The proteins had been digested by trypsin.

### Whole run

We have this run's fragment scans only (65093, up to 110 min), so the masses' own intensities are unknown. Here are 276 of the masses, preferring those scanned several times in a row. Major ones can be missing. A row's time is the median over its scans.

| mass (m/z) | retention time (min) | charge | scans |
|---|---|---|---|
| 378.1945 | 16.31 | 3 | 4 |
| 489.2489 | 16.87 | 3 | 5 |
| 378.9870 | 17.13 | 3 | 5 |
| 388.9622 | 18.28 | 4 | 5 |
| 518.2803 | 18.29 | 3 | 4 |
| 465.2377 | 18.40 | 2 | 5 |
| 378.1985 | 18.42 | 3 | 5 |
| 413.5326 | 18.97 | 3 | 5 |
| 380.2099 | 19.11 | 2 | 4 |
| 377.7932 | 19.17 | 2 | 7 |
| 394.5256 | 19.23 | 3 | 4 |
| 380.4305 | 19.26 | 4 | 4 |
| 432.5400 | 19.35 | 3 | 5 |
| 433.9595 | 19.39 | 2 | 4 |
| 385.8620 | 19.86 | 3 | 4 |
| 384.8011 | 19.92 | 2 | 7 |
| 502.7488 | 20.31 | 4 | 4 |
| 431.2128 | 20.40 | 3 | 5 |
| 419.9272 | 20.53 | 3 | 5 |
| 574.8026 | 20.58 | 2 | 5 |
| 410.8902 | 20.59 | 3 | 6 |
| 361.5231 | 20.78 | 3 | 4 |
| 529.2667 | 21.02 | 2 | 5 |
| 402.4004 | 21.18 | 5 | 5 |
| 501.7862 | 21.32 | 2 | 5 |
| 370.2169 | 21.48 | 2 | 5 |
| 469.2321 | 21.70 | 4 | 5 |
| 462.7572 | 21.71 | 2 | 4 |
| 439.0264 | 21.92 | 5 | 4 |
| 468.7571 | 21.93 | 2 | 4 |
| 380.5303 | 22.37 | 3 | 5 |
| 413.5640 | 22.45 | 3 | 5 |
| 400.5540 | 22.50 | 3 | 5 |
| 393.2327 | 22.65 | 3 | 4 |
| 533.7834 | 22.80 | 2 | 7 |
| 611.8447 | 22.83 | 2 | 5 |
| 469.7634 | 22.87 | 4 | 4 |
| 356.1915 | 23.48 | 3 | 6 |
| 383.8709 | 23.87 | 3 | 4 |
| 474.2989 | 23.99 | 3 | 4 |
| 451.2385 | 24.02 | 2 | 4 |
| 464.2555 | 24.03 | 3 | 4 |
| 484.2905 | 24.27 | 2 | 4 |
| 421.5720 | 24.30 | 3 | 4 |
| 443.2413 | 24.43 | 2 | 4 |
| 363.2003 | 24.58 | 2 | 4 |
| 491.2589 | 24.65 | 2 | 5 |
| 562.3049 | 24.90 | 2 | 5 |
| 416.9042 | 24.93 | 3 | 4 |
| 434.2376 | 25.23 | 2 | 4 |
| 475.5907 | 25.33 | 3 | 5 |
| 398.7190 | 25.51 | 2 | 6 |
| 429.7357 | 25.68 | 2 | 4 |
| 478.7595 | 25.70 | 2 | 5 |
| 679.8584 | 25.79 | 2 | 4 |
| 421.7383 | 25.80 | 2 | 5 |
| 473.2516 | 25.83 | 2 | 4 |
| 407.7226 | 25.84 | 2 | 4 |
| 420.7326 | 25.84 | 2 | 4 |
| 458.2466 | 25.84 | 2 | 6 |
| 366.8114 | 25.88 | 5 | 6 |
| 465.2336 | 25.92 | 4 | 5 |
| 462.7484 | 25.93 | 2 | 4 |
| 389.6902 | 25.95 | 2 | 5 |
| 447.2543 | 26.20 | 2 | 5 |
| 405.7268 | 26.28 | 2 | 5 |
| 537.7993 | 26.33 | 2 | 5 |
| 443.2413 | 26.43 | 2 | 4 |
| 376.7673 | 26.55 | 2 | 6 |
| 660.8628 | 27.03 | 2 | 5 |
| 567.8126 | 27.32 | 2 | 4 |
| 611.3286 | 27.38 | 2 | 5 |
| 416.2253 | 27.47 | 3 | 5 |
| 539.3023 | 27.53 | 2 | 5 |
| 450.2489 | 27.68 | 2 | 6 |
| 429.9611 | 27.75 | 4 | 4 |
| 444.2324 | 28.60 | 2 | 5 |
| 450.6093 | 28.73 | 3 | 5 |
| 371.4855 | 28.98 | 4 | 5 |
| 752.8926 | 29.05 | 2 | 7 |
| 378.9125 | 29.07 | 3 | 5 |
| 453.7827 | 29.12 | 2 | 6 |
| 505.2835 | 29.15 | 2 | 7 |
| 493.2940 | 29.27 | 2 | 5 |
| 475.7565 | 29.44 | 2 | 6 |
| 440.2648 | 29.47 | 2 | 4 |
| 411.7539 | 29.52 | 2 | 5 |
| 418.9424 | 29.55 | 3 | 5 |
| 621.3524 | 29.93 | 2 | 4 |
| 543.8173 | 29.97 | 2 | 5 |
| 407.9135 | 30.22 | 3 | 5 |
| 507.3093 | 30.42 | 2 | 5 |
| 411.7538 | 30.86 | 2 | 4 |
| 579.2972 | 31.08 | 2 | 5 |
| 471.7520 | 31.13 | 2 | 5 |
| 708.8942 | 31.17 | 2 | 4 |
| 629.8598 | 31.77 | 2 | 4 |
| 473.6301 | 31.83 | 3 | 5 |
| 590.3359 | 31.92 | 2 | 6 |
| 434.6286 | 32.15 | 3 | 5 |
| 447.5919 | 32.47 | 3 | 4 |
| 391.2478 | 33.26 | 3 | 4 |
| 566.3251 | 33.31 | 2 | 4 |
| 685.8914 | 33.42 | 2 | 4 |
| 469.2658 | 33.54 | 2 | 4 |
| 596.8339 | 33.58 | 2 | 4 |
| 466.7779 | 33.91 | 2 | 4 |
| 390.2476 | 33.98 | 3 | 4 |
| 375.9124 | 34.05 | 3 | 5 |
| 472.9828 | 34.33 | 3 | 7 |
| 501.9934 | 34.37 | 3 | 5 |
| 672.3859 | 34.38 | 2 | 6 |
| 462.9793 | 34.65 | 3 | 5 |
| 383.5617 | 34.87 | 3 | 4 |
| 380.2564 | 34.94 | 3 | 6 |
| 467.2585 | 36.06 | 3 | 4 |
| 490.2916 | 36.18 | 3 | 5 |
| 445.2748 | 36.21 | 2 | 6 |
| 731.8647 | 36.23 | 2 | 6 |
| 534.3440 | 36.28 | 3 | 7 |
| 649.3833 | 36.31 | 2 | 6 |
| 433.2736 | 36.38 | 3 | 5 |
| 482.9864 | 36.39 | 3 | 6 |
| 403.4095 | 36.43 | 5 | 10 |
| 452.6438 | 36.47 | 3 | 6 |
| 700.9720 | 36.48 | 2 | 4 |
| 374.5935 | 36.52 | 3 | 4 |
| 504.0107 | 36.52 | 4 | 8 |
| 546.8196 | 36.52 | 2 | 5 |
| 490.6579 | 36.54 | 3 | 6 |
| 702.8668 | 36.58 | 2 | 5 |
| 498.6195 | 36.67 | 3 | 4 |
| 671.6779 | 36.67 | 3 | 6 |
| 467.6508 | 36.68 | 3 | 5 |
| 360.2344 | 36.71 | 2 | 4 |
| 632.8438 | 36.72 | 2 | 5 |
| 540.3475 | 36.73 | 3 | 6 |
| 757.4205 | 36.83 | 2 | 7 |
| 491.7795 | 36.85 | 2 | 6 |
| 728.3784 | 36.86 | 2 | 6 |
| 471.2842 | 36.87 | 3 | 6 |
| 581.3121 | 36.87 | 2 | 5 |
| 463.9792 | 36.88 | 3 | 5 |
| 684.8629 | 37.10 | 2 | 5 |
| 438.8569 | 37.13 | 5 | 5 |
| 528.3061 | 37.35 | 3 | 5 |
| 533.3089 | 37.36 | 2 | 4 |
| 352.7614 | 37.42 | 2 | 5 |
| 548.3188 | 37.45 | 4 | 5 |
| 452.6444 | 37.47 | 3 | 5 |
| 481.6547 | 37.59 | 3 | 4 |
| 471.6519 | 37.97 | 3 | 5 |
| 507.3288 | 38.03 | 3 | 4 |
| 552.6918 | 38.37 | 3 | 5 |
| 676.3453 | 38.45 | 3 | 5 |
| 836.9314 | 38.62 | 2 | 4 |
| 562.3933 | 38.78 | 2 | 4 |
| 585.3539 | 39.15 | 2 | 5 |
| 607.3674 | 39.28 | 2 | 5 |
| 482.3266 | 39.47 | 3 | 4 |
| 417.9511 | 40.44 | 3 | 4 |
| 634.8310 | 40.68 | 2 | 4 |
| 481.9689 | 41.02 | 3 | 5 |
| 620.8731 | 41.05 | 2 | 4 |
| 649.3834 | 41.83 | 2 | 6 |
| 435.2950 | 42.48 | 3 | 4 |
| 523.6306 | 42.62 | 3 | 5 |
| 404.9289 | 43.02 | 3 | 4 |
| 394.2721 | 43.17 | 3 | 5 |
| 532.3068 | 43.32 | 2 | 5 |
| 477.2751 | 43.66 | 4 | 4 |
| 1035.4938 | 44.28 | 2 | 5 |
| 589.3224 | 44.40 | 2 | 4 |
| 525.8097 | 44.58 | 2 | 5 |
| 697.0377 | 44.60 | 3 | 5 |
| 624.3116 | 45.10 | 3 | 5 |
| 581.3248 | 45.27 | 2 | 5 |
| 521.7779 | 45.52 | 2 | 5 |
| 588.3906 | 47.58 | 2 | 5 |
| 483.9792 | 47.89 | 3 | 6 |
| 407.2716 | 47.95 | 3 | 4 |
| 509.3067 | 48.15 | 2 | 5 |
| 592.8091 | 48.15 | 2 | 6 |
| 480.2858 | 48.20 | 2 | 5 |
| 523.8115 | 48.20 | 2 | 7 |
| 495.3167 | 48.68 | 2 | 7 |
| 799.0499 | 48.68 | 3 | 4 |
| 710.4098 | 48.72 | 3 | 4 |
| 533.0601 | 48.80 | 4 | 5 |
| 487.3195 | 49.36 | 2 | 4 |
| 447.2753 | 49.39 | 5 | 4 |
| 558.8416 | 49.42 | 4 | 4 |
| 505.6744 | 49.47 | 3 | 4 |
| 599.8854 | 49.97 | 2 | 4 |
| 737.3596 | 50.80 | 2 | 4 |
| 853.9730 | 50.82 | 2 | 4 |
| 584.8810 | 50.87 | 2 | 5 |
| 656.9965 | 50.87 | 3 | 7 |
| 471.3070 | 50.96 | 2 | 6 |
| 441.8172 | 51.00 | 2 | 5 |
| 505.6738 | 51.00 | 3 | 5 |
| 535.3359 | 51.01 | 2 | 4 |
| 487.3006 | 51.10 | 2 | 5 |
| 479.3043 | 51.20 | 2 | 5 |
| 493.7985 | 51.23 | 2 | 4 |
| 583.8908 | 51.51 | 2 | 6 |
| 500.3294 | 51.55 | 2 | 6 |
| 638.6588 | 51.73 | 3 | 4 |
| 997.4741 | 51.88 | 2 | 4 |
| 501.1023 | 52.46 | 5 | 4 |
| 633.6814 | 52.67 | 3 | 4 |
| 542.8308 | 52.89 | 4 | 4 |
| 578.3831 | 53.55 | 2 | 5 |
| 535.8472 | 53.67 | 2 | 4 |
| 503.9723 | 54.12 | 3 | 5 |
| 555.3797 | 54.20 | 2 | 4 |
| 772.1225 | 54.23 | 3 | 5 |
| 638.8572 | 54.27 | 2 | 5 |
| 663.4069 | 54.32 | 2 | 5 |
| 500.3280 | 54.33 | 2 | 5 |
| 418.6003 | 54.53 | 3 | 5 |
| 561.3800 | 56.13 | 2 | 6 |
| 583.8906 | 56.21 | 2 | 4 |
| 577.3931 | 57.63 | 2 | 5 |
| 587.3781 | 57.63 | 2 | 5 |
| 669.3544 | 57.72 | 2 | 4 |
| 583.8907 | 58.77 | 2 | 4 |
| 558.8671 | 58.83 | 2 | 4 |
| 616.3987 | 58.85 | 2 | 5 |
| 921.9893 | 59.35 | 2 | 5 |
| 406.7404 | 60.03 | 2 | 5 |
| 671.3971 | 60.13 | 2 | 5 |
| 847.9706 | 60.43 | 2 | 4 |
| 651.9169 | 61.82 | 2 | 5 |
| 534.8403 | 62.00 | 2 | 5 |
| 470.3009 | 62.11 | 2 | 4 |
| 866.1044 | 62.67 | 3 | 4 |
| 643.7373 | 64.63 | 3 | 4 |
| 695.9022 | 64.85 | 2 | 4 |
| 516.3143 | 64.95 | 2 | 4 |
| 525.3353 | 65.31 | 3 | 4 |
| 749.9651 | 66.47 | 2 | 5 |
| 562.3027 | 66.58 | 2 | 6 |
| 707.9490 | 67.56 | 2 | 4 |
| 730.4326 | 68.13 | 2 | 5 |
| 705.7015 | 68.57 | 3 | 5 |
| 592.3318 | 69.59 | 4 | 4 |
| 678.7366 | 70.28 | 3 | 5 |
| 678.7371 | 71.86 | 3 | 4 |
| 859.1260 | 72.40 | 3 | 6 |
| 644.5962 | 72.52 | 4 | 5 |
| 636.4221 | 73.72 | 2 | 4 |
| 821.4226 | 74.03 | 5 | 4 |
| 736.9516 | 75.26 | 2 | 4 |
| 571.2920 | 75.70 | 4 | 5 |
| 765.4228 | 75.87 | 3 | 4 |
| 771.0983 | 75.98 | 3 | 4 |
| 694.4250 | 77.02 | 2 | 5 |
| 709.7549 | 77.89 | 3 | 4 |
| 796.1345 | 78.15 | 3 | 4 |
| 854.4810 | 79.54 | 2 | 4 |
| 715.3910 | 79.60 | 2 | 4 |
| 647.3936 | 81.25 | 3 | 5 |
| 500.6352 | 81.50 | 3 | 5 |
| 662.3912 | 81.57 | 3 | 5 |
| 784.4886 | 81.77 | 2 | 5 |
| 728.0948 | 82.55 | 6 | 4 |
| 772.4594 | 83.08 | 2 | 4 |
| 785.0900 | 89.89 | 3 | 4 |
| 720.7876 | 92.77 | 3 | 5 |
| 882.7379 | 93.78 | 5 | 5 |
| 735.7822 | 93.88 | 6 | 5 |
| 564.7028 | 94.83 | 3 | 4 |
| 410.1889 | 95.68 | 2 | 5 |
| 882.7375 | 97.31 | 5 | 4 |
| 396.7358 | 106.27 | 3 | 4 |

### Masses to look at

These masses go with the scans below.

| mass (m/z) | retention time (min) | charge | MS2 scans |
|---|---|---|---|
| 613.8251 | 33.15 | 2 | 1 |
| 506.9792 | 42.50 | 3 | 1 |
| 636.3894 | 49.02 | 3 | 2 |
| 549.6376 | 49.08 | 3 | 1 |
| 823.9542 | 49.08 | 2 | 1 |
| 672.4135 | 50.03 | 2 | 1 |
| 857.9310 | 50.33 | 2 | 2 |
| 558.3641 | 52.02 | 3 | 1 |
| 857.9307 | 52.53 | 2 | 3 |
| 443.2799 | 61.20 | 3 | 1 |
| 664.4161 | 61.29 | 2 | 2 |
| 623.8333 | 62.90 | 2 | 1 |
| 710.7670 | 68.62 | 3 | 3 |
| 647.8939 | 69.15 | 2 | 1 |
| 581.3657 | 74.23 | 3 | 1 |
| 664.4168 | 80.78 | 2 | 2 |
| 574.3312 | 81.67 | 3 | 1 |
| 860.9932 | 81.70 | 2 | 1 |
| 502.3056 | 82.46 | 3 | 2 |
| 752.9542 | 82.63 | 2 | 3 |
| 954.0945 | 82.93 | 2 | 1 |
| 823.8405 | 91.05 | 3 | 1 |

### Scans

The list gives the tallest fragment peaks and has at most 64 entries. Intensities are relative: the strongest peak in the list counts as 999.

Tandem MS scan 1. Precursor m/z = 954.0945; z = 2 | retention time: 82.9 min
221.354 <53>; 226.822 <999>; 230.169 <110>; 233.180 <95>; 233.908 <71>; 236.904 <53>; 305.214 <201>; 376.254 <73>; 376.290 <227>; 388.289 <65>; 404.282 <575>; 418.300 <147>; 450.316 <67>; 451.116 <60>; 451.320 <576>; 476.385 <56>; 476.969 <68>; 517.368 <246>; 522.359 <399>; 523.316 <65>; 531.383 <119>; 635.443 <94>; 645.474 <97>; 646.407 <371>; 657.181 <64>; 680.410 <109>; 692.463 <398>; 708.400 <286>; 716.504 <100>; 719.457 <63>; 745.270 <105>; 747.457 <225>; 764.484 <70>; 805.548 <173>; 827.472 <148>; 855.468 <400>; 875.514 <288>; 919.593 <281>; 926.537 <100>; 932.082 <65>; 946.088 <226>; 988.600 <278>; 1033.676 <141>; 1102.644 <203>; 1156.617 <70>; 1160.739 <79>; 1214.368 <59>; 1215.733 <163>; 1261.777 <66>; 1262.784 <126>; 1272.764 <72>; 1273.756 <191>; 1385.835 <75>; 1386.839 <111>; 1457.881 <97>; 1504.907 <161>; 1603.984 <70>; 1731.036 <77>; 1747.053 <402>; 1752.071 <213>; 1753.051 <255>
Rank 1: [TMTpro]-VLETQLNLGLAK[TMTpro] (prob. 99%)
Assignments: intact tag at 305.214, a1 at 376.290, b1 at 404.282, y1 at 451.320, b2 at 517.368, y2 at 522.359, y3 at 635.443, b3 at 646.407, y4 at 692.463, b4 at 747.457, y5 at 805.548, b5 at 875.514, y6 at 919.593, b6 at 988.600, b7 at 1102.644, y8 at 1160.739, b8 at 1215.733, y9 at 1261.777, b9 at 1272.764, b10 at 1385.835, b10 isotope at 1386.839

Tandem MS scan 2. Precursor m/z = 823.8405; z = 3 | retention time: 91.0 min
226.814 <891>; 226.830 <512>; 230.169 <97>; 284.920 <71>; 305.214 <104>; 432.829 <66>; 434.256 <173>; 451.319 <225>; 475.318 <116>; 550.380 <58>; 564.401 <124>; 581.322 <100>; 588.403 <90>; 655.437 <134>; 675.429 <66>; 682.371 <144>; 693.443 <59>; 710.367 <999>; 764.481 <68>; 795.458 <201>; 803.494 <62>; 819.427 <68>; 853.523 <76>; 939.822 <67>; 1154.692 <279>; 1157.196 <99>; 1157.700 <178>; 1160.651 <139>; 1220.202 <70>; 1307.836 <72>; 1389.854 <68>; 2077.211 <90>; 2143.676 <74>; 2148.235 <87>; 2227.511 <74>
Rank 1: [TMTpro]-GILSQLEDLK[TMTpro]AELK[TMTpro] (prob. 99%)
Assignments: intact tag at 305.214, y1 at 451.319, b2 at 475.318, y2 at 564.401, b3 at 588.403, y6++ at 655.437, b4 at 675.429, y3 at 693.443, y4 at 764.481, b5 at 803.494, b10++ at 853.523, b8 at 1160.651

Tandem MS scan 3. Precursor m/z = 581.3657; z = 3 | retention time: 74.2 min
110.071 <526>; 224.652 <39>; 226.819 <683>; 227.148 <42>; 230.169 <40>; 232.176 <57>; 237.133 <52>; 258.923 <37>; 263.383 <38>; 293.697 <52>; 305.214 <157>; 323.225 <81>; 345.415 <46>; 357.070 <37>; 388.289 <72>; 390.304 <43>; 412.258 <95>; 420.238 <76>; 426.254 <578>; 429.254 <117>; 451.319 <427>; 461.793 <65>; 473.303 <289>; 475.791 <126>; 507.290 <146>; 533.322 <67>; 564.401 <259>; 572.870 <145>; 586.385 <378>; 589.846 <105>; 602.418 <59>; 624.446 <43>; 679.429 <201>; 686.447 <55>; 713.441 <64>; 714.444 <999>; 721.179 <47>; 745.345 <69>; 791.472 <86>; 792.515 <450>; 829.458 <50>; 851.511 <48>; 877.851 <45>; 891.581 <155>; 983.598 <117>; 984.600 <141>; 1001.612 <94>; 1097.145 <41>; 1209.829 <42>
Rank 1: [TMTpro]-PAIQHVLDLK[TMTpro] (prob. 50%); else [TMTpro]-PALQHVLDLK[TMTpro] (prob. 50%)
I/L variants: identical fragment masses.
Assignments, taking the likeliest candidate: immonium H at 110.071, int. HV at 237.133, intact tag at 305.214, b5++ at 426.254, y1 at 451.319, b2 at 473.303, b6++ at 475.791, y2 at 564.401, b3 at 586.385, b8++ at 589.846, y3 at 679.429, a4 at 686.447, b4 at 714.444, y4 at 792.515, b5 at 851.511, y5 at 891.581

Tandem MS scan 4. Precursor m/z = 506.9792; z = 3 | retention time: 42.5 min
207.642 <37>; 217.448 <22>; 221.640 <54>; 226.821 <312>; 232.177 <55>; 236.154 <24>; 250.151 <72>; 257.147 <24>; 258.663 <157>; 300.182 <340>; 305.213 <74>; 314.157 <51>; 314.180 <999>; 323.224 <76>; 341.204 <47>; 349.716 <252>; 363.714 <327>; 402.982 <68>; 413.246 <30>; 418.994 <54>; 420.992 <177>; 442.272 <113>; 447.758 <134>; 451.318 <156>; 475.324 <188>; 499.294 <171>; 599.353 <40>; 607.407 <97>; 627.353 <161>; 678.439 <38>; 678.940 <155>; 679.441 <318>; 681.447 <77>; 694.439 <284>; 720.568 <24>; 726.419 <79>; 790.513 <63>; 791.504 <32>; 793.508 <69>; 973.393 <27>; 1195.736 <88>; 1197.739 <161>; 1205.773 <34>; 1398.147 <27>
Rank 1: [TMTpro]-HGQVVSVGK[TMTpro] (prob. 99%)
Assignments: b1++ at 221.640, b2++ at 250.151, intact tag at 305.213, b3++ at 314.180, b4++ at 363.714, b5++ at 413.246, b1 at 442.272, b6-H2O++ at 447.758, y1 at 451.318, b2 at 499.294, a3 at 599.353, y3 at 607.407, b3 at 627.353, y4 at 694.439, b4 at 726.419, y5 at 793.508

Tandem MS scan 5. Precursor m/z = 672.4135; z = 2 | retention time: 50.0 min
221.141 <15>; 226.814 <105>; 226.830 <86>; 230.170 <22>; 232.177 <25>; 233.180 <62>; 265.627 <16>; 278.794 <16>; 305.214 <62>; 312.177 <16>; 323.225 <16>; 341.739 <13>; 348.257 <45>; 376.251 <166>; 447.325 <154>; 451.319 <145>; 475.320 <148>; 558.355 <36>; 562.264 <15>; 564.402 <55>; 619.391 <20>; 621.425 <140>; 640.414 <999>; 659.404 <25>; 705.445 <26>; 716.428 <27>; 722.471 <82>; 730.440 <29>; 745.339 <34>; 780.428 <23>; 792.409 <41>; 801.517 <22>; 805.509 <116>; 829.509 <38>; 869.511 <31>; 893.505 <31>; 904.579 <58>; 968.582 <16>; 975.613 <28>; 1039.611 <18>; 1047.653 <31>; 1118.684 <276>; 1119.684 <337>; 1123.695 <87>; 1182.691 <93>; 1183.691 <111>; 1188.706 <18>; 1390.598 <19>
Rank 1: [TMTpro]-AVM[Oxidation]TGLK[TMTpro] (prob. 99%)
Assignments: intact tag at 305.214, a1 at 348.257, b1 at 376.251, a2 at 447.325, y1 at 451.319, b2 at 475.320, b3-CH4SO at 558.355, y2 at 564.402, y3 at 621.425, parent-CH4SO++ at 640.414, b4-CH4SO at 659.404, y4-NH3 at 705.445, b5-CH4SO at 716.428, y4 at 722.471, b5 at 780.428, y5-CH4SO at 805.509, b6-CH4SO at 829.509, y5 at 869.511, b6 at 893.505, y6-CH4SO at 904.579, y6 at 968.582

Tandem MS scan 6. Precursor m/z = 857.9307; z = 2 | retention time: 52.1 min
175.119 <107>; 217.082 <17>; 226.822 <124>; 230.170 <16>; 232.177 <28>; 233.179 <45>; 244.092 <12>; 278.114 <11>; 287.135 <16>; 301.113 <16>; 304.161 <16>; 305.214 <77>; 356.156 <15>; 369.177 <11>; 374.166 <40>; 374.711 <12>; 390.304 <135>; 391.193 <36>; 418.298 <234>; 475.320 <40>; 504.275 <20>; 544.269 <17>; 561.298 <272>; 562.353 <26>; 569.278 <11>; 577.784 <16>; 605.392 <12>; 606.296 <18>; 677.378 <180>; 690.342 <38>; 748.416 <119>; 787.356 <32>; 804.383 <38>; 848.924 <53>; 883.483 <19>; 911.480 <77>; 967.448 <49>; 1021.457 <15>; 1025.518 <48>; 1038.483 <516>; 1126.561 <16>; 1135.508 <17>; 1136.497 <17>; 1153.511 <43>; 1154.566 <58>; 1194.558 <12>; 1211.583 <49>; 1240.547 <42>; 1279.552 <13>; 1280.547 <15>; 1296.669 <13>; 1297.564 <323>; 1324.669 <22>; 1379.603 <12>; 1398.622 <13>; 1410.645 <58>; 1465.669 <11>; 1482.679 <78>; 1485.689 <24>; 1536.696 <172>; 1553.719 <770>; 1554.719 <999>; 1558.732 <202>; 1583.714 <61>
Rank 1: [TMTpro]-IGSDAYNQ[Deamidated]GLSER (prob. 99%)
Assignments: y1 at 175.119, int. SE at 217.082, int. NQ[Deamidated] at 244.092, int. YN at 278.114, y2-NH3 at 287.135, int. NQ[Deamidated]G at 301.113, y2 at 304.161, intact tag at 305.214, y3-NH3 at 374.166, a1 at 390.304, y3 at 391.193, b1 at 418.298, b2 at 475.320, y4 at 504.275, y5-NH3 at 544.269, y5 at 561.298, b3 at 562.353, b4 at 677.378, y6 at 690.342, b5 at 748.416, y7-NH3 at 787.356, y7 at 804.383, parent-H2O++ at 848.924, a6 at 883.483, b6 at 911.480, y8 at 967.448, y9-NH3 at 1021.457, b7 at 1025.518, y9 at 1038.483, y10-H2O at 1135.508, y10 at 1153.511, b8 at 1154.566, b9-NH3 at 1194.558, b9 at 1211.583, y11 at 1240.547, y12-H2O at 1279.552, y12-NH3 at 1280.547, a10 at 1296.669, y12 at 1297.564, b10 at 1324.669

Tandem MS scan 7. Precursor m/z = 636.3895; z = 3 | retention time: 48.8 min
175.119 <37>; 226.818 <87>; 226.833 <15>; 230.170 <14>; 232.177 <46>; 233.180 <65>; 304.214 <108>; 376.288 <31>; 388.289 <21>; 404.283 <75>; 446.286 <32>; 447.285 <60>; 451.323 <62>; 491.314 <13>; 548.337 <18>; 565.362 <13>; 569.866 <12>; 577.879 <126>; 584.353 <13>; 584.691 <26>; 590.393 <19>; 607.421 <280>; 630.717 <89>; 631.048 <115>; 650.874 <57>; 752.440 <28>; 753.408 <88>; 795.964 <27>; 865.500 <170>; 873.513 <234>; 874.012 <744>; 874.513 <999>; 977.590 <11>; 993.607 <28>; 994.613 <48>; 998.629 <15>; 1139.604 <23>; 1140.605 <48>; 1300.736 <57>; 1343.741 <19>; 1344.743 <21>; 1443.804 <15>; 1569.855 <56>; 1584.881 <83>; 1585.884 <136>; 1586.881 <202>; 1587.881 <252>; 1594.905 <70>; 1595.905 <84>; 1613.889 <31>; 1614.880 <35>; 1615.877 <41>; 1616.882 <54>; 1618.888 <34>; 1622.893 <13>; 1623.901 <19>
Rank 1: [TMTpro]-VSFDK[TMTpro]DK[TMTpro]R (prob. 98%)
Assignments: y1 at 175.119, y2++ at 304.214, a1 at 376.288, b1 at 404.283, b2 at 491.314, y4++ at 577.879, b5-H2O++ at 584.353, y2-NH3 at 590.393, y2 at 607.421, parent-NH3+++ at 630.717, parent-NH3+++ isotope at 631.048, b6++ at 650.874, y7++ at 752.440, b4 at 753.408, b6 at 1300.736

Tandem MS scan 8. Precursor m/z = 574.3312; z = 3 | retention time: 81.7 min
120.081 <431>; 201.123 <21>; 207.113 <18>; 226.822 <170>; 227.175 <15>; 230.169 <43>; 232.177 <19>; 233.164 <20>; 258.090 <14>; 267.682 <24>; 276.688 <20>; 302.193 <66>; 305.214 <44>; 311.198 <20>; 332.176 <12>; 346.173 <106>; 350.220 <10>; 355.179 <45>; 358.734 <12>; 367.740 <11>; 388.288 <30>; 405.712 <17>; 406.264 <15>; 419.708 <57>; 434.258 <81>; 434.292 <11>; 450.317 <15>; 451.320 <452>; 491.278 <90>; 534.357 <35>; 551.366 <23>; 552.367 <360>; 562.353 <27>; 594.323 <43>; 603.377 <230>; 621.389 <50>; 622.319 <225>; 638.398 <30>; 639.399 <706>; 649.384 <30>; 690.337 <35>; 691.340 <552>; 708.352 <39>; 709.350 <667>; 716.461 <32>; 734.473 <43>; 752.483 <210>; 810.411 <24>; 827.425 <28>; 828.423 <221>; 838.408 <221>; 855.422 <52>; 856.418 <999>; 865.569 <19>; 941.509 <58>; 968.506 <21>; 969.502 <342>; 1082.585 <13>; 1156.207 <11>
Rank 1: [TMTpro]-EGMSFLLSTK[TMTpro] (prob. 99%)
Assignments: immonium F at 120.081, int. LS at 201.123, int. LL at 227.175, y2-H2O++ at 267.682, y2++ at 276.688, intact tag at 305.214, y3-H2O++ at 311.198, y4-H2O++ at 367.740, a1 at 406.264, b1 at 434.258, y1-NH3 at 434.292, y1 at 451.320, b2 at 491.278, y2-H2O at 534.357, y2 at 552.367, a3 at 594.323, y3-H2O at 621.389, b3 at 622.319, y3 at 639.399, b4-H2O at 691.340, b4 at 709.350, y4-H2O at 734.473, y4 at 752.483, a5 at 828.423, b5-H2O at 838.408, b5 at 856.418, y5 at 865.569, a6 at 941.509, b6 at 969.502, b7 at 1082.585

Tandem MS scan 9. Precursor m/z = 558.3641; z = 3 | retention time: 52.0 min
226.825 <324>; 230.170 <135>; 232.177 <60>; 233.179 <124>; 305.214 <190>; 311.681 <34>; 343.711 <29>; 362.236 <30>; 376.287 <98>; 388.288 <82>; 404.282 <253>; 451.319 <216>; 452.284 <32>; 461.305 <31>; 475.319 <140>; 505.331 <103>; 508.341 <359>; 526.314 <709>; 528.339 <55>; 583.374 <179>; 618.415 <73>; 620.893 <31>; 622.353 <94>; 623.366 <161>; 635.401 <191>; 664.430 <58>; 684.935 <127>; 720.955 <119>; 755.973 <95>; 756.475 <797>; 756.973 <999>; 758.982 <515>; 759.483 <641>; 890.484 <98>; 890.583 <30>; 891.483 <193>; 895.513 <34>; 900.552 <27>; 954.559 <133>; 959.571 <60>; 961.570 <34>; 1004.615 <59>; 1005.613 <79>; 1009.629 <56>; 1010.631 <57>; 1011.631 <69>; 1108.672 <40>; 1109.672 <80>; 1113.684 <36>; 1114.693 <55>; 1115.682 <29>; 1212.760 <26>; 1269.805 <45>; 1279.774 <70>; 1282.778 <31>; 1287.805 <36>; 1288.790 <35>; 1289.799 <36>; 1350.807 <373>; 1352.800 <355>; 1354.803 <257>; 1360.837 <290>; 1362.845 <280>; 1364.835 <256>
Rank 1: [TMTpro]-VTLK[TMTpro]DGK[TMTpro] (prob. 99%)
Assignments: intact tag at 305.214, a1 at 376.287, b1 at 404.282, y1 at 451.319, b2 at 505.331, y2 at 508.341, y4++ at 528.339, b5++ at 583.374, b3 at 618.415, y3 at 623.366, y6++ at 635.401, y6 at 1269.805

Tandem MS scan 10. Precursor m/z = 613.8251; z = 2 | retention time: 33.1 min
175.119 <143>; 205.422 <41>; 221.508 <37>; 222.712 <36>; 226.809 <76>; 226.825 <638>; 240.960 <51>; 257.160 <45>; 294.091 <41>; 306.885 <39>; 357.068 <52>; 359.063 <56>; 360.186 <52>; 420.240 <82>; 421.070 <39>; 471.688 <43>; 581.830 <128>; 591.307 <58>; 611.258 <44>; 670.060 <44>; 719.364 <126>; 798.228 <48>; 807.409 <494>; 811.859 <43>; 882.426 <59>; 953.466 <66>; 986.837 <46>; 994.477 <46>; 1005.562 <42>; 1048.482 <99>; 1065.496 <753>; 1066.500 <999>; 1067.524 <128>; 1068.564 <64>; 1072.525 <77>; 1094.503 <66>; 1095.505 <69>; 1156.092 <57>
Rank 1: [TMTpro]-DGNQYAVR (prob. 90%)
Assignments: y1 at 175.119, y2-NH3 at 257.160, b1 at 420.240, b3 at 591.307, b4 at 719.364, y7 at 807.409, b5 at 882.426, b6 at 953.466

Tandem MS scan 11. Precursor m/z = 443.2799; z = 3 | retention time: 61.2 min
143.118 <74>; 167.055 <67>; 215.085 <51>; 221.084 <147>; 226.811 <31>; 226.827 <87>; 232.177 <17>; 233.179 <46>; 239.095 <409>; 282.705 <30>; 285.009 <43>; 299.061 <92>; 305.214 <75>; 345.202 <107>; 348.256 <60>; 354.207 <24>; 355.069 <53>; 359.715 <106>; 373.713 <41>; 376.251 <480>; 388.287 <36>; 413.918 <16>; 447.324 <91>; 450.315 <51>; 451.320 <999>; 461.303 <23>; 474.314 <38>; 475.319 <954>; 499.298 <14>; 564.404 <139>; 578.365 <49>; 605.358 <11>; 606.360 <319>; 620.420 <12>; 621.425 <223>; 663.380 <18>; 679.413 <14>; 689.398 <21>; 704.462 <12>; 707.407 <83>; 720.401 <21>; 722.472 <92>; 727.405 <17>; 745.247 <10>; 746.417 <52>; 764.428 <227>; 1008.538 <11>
Compared with scan 5, this peptide measures about 15.99 Da lighter. The peaks in common include that scan's b1, b2, y1, y2, y3 and y4. Shifted by that mass: that scan's b5 to 764.428.
Rank 1: [TMTpro]-AVMTGLK[TMTpro] (prob. 99%)
Assignments: y2++ at 282.705, intact tag at 305.214, a1 at 348.256, b1 at 376.251, a2 at 447.324, y1 at 451.320, b2 at 475.319, y2 at 564.404, a3 at 578.365, b3 at 606.360, y3 at 621.425, a4 at 679.413, b4-H2O at 689.398, y4-H2O at 704.462, b4 at 707.407, y4 at 722.472, b5-H2O at 746.417, b5 at 764.428

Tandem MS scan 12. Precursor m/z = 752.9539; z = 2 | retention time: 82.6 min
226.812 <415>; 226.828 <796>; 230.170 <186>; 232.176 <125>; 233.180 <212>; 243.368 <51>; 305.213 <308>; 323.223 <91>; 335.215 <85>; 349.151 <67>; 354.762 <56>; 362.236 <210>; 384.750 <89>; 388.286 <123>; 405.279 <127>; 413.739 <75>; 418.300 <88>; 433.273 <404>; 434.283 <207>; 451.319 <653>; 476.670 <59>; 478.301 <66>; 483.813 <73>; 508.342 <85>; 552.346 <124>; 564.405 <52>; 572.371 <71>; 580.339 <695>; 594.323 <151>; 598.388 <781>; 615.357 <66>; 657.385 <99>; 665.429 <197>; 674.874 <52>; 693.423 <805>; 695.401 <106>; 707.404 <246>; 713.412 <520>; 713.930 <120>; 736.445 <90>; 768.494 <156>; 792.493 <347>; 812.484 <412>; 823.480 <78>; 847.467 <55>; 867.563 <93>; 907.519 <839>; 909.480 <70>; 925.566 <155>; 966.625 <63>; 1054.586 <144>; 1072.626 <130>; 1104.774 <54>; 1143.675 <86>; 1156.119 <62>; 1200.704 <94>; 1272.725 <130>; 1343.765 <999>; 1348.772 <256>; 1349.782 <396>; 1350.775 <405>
Rank 1: [TMTpro]-GAFIVDFK[TMTpro] (prob. 99%)
Assignments: intact tag at 305.213, b1 at 362.236, a2 at 405.279, b2 at 433.273, y1 at 451.319, a3 at 552.346, b3 at 580.339, y2 at 598.388, a4 at 665.429, b4 at 693.423, y3-H2O at 695.401, y3 at 713.412, b5 at 792.493, y4 at 812.484, b6 at 907.519, y5 at 925.566, b7 at 1054.586, y6 at 1072.626, y7 at 1143.675

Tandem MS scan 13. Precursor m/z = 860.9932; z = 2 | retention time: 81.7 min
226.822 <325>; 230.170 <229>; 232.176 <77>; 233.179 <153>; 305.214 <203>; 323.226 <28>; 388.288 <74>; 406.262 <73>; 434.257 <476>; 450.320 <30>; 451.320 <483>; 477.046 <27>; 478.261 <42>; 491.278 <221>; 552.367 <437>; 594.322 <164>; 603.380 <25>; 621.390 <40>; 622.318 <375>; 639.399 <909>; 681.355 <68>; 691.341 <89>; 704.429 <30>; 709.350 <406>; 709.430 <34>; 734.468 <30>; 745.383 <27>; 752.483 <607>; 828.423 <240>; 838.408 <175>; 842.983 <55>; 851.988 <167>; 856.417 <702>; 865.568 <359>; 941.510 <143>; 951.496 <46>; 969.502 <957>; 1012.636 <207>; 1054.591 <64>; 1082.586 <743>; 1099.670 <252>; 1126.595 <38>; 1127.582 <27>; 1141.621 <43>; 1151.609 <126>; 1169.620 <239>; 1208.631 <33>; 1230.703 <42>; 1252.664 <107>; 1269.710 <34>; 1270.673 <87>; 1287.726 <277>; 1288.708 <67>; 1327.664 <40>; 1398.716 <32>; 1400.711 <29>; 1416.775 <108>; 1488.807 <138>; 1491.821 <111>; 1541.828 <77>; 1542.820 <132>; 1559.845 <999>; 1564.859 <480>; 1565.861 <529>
The same neutral mass as scan 8, at another charge and at about the same time. Recurring here: scan 8's b5, b6, b7, y1, y2, y3, y4 and y5.
Rank 1: [TMTpro]-EGMSFLLSTK[TMTpro] (prob. 99%)
Assignments: intact tag at 305.214, a1 at 406.262, b1 at 434.257, y1 at 451.320, b2 at 491.278, y2 at 552.367, a3 at 594.322, y3-H2O at 621.390, b3 at 622.318, y3 at 639.399, a4 at 681.355, b4-H2O at 691.341, b4 at 709.350, y4-H2O at 734.468, y4 at 752.483, a5 at 828.423, b5-H2O at 838.408, parent-H2O++ at 851.988, b5 at 856.417, y5 at 865.568, a6 at 941.510, b6-H2O at 951.496, b6 at 969.502, y6 at 1012.636, a7 at 1054.591, b7 at 1082.586, y7 at 1099.670, a8 at 1141.621, b8-H2O at 1151.609, b8 at 1169.620, y8 at 1230.703, b9-H2O at 1252.664, y9-H2O at 1269.710, b9 at 1270.673, y9 at 1287.726

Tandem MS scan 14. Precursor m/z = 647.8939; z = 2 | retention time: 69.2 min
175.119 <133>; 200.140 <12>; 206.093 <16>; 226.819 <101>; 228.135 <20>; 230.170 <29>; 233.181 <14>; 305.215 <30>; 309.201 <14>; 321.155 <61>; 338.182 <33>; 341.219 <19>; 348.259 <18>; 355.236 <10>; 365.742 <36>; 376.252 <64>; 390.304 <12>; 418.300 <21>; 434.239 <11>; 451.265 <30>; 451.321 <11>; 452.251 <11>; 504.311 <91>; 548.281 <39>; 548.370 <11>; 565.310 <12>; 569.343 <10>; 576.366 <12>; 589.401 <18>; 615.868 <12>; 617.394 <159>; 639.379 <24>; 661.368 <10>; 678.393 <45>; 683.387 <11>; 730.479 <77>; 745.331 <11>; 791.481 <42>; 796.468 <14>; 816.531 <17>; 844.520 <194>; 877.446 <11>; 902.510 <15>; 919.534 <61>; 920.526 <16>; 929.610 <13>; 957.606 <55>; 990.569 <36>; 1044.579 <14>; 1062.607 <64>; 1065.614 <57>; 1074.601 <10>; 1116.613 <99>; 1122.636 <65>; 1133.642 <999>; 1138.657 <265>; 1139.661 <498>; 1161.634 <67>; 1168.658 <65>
Rank 1: [TMTpro]-AQLLNIYR (prob. 99%)
Assignments: y1 at 175.119, intact tag at 305.215, y2-NH3 at 321.155, y2 at 338.182, int. LLN at 341.219, a1 at 348.259, int. QLL at 355.236, b1 at 376.252, y3-NH3 at 434.239, y3 at 451.265, b2 at 504.311, y4-NH3 at 548.281, y4 at 565.310, a3 at 589.401, b3 at 617.394, parent-NH3++ at 639.379, y5-NH3 at 661.368, y5 at 678.393, b4 at 730.479, y6 at 791.481, a5 at 816.531, b5 at 844.520, y7-NH3 at 902.510, y7 at 919.534, a6 at 929.610, b6 at 957.606

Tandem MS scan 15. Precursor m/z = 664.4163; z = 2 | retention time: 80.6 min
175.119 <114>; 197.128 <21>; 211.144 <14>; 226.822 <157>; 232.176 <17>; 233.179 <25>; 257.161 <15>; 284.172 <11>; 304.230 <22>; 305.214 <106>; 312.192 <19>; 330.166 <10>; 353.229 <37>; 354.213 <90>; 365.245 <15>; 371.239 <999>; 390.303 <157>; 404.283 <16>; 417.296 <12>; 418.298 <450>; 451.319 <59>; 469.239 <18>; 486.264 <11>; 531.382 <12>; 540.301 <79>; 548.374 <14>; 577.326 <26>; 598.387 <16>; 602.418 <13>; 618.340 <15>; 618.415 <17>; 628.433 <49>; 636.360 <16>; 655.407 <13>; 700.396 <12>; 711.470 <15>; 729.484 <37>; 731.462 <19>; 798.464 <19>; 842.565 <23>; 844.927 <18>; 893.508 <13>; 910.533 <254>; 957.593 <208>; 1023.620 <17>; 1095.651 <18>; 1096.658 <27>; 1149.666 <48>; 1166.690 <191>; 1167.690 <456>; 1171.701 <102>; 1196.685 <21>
Rank 1: [TMTpro]-LPLTLDPVR (prob. 99%)
Assignments: y1 at 175.119, int. PV at 197.128, int. PL at 211.144, y2-NH3 at 257.161, intact tag at 305.214, int. PLT at 312.192, int. TLD at 330.166, y3-H2O at 353.229, y3-NH3 at 354.213, y3 at 371.239, a1 at 390.303, b1 at 418.298, y4-NH3 at 469.239, y4 at 486.264, int. PLTLD at 540.301, b3 at 628.433, parent-H2O++ at 655.407, y6 at 700.396, b4-H2O at 711.470, b4 at 729.484, b5 at 842.565, y8-NH3 at 893.508, y8 at 910.533, b6 at 957.593

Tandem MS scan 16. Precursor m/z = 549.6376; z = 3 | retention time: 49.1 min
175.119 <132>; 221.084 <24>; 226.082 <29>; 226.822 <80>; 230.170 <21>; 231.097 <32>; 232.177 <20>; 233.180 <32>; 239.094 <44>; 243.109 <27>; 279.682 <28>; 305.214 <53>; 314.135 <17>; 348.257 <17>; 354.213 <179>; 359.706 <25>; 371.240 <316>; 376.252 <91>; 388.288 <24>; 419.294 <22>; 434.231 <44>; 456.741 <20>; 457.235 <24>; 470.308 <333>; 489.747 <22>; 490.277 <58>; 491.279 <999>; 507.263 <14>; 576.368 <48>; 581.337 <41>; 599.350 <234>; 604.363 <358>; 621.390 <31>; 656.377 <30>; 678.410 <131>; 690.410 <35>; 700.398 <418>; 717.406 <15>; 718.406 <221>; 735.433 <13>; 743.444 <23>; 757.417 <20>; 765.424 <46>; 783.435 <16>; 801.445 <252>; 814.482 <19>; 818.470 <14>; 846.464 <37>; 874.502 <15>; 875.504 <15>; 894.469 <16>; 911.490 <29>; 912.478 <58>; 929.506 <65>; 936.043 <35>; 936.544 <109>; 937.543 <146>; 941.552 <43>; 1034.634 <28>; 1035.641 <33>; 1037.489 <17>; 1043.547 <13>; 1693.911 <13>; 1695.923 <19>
Rank 1: [TMTpro]-ADINQTTEVPVR (prob. 99%)
Assignments: y1 at 175.119, int. TE at 231.097, int. NQ at 243.109, intact tag at 305.214, a1 at 348.257, y3-NH3 at 354.213, y3 at 371.240, b1 at 376.252, y8-NH3++ at 456.741, y4 at 470.308, b2 at 491.279, a3 at 576.368, y5-H2O at 581.337, y5 at 599.350, b3 at 604.363, a4 at 690.410, y6 at 700.398, b4 at 718.406, y7-H2O at 783.435, y7 at 801.445, a5 at 818.470, b5 at 846.464, y8-H2O at 911.490, y8-NH3 at 912.478, y8 at 929.506, y9 at 1043.547

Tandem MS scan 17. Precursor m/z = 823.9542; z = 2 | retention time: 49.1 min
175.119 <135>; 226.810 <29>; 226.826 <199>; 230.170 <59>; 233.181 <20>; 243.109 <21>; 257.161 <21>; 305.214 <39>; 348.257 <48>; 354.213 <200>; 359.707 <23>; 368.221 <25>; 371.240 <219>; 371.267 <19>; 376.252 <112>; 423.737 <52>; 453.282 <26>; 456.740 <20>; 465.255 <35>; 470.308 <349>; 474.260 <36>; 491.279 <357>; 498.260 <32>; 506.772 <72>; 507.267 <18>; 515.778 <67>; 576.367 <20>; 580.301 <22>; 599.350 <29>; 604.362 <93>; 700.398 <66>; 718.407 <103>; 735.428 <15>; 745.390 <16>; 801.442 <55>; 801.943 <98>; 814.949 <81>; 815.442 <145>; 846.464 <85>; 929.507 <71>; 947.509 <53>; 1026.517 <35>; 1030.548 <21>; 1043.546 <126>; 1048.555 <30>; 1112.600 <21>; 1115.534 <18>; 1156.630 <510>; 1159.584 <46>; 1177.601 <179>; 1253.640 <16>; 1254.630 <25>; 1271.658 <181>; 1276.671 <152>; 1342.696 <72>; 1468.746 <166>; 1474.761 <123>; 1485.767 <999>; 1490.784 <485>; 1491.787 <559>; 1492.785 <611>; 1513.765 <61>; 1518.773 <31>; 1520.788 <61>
Same neutral mass as scan 16, at another charge and at about the same time. Recurring here: scan 16's y1, y3, y4, y5, y6, y7, y8 and y9.
Rank 1: [TMTpro]-ADINQTTEVPVR (prob. 99%)
Assignments: y1 at 175.119, int. NQ at 243.109, y2-NH3 at 257.161, intact tag at 305.214, a1 at 348.257, y3-NH3 at 354.213, y3 at 371.240, b1 at 376.252, y4-NH3 at 453.282, y8-NH3++ at 456.740, y8++ at 465.255, y4 at 470.308, b2 at 491.279, a3 at 576.367, y5 at 599.350, b3 at 604.362, y6 at 700.398, b4 at 718.407, y7 at 801.442, parent-H2O++ at 814.949, parent-NH3++ at 815.442, b5 at 846.464, y8 at 929.507, b6 at 947.509, y9-NH3 at 1026.517, b7-H2O at 1030.548, y9 at 1043.546, b7 at 1048.555, y10 at 1156.630, b8-H2O at 1159.584, b8 at 1177.601, y11-H2O at 1253.640, y11-NH3 at 1254.630, y11 at 1271.658, b9 at 1276.671

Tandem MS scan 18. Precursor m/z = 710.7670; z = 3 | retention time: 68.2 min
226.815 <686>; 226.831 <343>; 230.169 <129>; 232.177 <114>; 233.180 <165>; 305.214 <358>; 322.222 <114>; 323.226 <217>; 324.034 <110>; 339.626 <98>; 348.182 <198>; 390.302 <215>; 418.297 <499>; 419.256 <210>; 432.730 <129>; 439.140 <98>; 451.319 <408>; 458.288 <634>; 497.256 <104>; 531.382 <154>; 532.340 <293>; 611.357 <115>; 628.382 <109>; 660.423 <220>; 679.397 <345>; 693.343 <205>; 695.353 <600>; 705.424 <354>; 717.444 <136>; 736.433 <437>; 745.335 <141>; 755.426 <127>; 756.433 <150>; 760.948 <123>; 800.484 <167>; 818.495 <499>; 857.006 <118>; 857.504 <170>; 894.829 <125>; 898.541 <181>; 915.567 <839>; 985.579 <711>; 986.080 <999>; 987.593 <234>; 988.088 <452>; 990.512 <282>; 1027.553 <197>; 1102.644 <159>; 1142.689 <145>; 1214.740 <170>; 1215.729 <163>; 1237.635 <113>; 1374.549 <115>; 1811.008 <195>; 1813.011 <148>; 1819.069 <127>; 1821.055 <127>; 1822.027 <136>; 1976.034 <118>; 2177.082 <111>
Rank 1: [TMTpro]-ILEGTVANLPPK[TMTpro]GGR (prob. 99%)
Assignments: intact tag at 305.214, a1 at 390.302, b1 at 418.297, y6++ at 458.288, b2 at 531.382, b3 at 660.423, b4 at 717.444, b5-H2O at 800.484, b5 at 818.495, y14++ at 857.006, y14++ isotope at 857.504, y6-NH3 at 898.541, y6 at 915.567, b8 at 1102.644, y8 at 1142.689, b9 at 1215.729

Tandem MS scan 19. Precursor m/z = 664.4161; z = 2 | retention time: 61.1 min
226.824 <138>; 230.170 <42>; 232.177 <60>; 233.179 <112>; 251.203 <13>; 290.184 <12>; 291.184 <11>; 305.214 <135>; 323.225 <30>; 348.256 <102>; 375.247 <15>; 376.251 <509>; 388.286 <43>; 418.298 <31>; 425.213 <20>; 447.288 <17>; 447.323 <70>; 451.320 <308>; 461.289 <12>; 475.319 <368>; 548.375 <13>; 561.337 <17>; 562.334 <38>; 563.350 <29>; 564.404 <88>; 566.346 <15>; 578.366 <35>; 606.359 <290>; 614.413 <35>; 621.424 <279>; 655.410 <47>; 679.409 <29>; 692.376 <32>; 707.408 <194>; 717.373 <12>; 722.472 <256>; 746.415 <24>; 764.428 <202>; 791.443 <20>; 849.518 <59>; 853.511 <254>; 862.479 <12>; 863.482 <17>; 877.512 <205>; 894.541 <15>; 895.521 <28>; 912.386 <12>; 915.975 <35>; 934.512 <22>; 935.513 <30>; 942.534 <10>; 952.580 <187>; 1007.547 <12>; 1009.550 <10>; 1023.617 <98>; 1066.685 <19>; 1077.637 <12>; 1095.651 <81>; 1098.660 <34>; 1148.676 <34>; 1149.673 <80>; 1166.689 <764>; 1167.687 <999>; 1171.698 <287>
The same neutral mass as scan 11, in a different charge state and at about the same time. The peaks in common include scan 11's b2, b3, b4, b5, y1, y2, y3 and y4.
Rank 1: [TMTpro]-AVMTGLK[TMTpro] (prob. 99%)
Assignments: intact tag at 305.214, a1 at 348.256, b1 at 376.251, a2 at 447.323, y1 at 451.320, b2 at 475.319, y2 at 564.404, a3 at 578.366, b3 at 606.359, y3 at 621.424, parent-H2O++ at 655.410, a4 at 679.409, b4 at 707.408, y4 at 722.472, b5-H2O at 746.415, b5 at 764.428, a6 at 849.518, y5 at 853.511, b6 at 877.512, y6 at 952.580

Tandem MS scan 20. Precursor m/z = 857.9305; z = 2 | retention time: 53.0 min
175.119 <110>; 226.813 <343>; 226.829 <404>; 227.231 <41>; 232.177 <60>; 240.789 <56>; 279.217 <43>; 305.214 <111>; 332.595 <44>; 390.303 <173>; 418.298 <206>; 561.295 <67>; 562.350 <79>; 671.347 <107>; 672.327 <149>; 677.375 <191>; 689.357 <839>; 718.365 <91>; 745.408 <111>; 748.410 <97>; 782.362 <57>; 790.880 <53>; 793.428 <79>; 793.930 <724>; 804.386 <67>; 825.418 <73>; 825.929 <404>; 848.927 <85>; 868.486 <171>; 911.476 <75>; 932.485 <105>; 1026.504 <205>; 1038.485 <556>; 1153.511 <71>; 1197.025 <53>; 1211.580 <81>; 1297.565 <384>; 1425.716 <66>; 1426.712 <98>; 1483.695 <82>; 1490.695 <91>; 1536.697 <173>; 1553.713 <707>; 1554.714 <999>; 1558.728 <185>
Same precursor as scan 6. A modification may sit on another residue here, which would move the fragments between the two sites. Recurring here: that scan's b6, b9, y1, y5, y7, y9, y10 and y12.
Rank 1: [TMTpro]-IGSDAYN[Deamidated]QGLSER (prob. 99%)
Assignments: y1 at 175.119, intact tag at 305.214, a1 at 390.303, b1 at 418.298, y5 at 561.295, b3 at 562.350, y6-H2O at 671.347, y6-NH3 at 672.327, b4 at 677.375, y6 at 689.357, b5 at 748.410, y7 at 804.386, parent-H2O++ at 848.927, b6 at 911.476, b7 at 1026.504, y9 at 1038.485, y10 at 1153.511, b9 at 1211.580, y12 at 1297.565

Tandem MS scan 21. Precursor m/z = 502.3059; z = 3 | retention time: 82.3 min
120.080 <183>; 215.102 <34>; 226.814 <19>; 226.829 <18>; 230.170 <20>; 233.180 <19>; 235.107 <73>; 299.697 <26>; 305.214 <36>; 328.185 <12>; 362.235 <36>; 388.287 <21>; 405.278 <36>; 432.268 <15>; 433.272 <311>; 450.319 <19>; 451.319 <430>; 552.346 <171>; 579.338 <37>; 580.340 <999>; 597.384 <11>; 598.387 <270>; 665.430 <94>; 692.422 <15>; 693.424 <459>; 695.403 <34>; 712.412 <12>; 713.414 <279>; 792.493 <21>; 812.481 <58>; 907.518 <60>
The same neutral mass as scan 12, in a different charge state and at about the same time. The peaks in common include scan 12's b3, b4, b5, b6, y1, y2, y3 and y4.
Rank 1: [TMTpro]-GAFIVDFK[TMTpro] (prob. 99%)
Assignments: immonium F at 120.080, int. VD at 215.102, y2++ at 299.697, intact tag at 305.214, int. IVD at 328.185, b1 at 362.235, a2 at 405.278, b2 at 433.272, y1 at 451.319, a3 at 552.346, b3 at 580.340, y2 at 598.387, a4 at 665.430, b4 at 693.424, y3-H2O at 695.403, y3 at 713.414, b5 at 792.493, y4 at 812.481, b6 at 907.518

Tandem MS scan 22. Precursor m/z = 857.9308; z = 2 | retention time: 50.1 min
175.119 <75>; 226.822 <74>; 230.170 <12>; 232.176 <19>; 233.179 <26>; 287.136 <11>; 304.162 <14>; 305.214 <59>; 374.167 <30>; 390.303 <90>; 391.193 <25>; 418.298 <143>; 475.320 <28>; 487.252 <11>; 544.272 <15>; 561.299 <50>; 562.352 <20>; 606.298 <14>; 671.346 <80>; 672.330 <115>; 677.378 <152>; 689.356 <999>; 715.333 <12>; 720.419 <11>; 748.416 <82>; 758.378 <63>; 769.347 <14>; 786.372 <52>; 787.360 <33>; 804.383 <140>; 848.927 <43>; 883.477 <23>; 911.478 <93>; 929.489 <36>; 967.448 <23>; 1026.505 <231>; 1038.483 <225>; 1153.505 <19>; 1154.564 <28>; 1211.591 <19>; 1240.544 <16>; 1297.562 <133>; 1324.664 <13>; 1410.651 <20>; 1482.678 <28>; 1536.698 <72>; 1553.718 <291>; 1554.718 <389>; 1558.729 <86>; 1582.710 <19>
The same precursor as scan 6, but 2 min earlier. A modification may sit on another residue here, which would move the fragments between the two sites. Recurring here: scan 6's y3, y5, y7, y8, y9, y10, y11 and y12.
Rank 1: [TMTpro]-IGSDAYN[Deamidated]QGLSER (prob. 99%)
Assignments: y1 at 175.119, y2-NH3 at 287.136, y2 at 304.162, intact tag at 305.214, y3-NH3 at 374.167, a1 at 390.303, y3 at 391.193, b1 at 418.298, b2 at 475.320, y4-NH3 at 487.252, y5-NH3 at 544.272, y5 at 561.299, b3 at 562.352, y6-H2O at 671.346, y6-NH3 at 672.330, b4 at 677.378, y6 at 689.356, a5 at 720.419, b5 at 748.416, y7-H2O at 786.372, y7-NH3 at 787.360, y7 at 804.383, parent-H2O++ at 848.927, a6 at 883.477, b6 at 911.478, y8 at 967.448, b7 at 1026.505, y9 at 1038.483, y10 at 1153.505, b8 at 1154.564, b9 at 1211.591, y11 at 1240.544, y12 at 1297.562, b10 at 1324.664

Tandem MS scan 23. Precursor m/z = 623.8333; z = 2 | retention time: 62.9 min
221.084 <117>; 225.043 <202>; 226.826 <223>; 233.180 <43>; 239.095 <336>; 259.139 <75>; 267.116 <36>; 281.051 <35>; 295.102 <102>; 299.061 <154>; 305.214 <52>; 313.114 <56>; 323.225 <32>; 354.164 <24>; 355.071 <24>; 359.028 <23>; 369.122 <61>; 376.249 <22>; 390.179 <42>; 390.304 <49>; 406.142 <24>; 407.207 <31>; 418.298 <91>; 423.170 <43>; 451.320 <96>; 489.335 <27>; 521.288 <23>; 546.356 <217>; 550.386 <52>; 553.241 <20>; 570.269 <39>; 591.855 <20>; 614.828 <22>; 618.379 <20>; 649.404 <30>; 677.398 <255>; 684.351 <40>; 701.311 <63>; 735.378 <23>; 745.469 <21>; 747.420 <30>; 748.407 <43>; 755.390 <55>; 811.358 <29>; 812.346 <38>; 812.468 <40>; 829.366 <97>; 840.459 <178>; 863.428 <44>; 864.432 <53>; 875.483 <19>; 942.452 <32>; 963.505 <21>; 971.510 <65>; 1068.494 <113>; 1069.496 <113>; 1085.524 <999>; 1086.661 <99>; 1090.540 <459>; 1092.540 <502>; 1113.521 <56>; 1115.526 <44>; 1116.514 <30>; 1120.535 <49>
Rank 1: [TMTpro]-LQMYMTR (prob. 99%)
Assignments: y2-NH3 at 259.139, intact tag at 305.214, y3-NH3 at 390.179, a1 at 390.304, y3 at 407.207, b1 at 418.298, int. QMY at 423.170, b2 at 546.356, y4-NH3 at 553.241, y4 at 570.269, parent-H2O++ at 614.828, a3 at 649.404, b3 at 677.398, y5 at 701.311, y6-H2O at 811.358, y6-NH3 at 812.346, a4 at 812.468, y6 at 829.366, b4 at 840.459, b5 at 971.510

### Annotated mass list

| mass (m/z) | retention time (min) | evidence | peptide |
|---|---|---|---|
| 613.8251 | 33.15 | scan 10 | [TMTpro]-DGNQYAVR |
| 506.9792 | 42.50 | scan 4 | [TMTpro]-HGQVVSVGK[TMTpro] |
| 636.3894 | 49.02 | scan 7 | [TMTpro]-VSFDK[TMTpro]DK[TMTpro]R |
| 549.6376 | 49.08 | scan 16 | [TMTpro]-ADINQTTEVPVR |
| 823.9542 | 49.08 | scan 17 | [TMTpro]-ADINQTTEVPVR |
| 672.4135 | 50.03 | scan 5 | [TMTpro]-AVM[Oxidation]TGLK[TMTpro] |
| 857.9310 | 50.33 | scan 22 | [TMTpro]-IGSDAYN[Deamidated]QGLSER |
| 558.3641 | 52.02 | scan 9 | [TMTpro]-VTLK[TMTpro]DGK[TMTpro] |
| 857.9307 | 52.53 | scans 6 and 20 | [TMTpro]-IGSDAYNQ[Deamidated]GLSER |
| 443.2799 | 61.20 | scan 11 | [TMTpro]-AVMTGLK[TMTpro] |
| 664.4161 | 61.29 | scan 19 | [TMTpro]-AVMTGLK[TMTpro] |
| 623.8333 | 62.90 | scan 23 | [TMTpro]-LQMYMTR |
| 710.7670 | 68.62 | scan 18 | [TMTpro]-ILEGTVANLPPK[TMTpro]GGR |
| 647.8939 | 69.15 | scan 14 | [TMTpro]-AQLLNIYR |
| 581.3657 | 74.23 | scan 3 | [TMTpro]-PAIQHVLDLK[TMTpro] (I or L uncertain) |
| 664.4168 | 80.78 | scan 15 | [TMTpro]-LPLTLDPVR |
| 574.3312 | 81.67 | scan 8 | [TMTpro]-EGMSFLLSTK[TMTpro] |
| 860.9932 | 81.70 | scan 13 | [TMTpro]-EGMSFLLSTK[TMTpro] |
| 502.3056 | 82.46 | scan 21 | [TMTpro]-GAFIVDFK[TMTpro] |
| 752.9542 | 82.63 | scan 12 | [TMTpro]-GAFIVDFK[TMTpro] |
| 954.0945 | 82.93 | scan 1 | [TMTpro]-VLETQLNLGLAK[TMTpro] |
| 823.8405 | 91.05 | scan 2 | [TMTpro]-GILSQLEDLK[TMTpro]AELK[TMTpro] |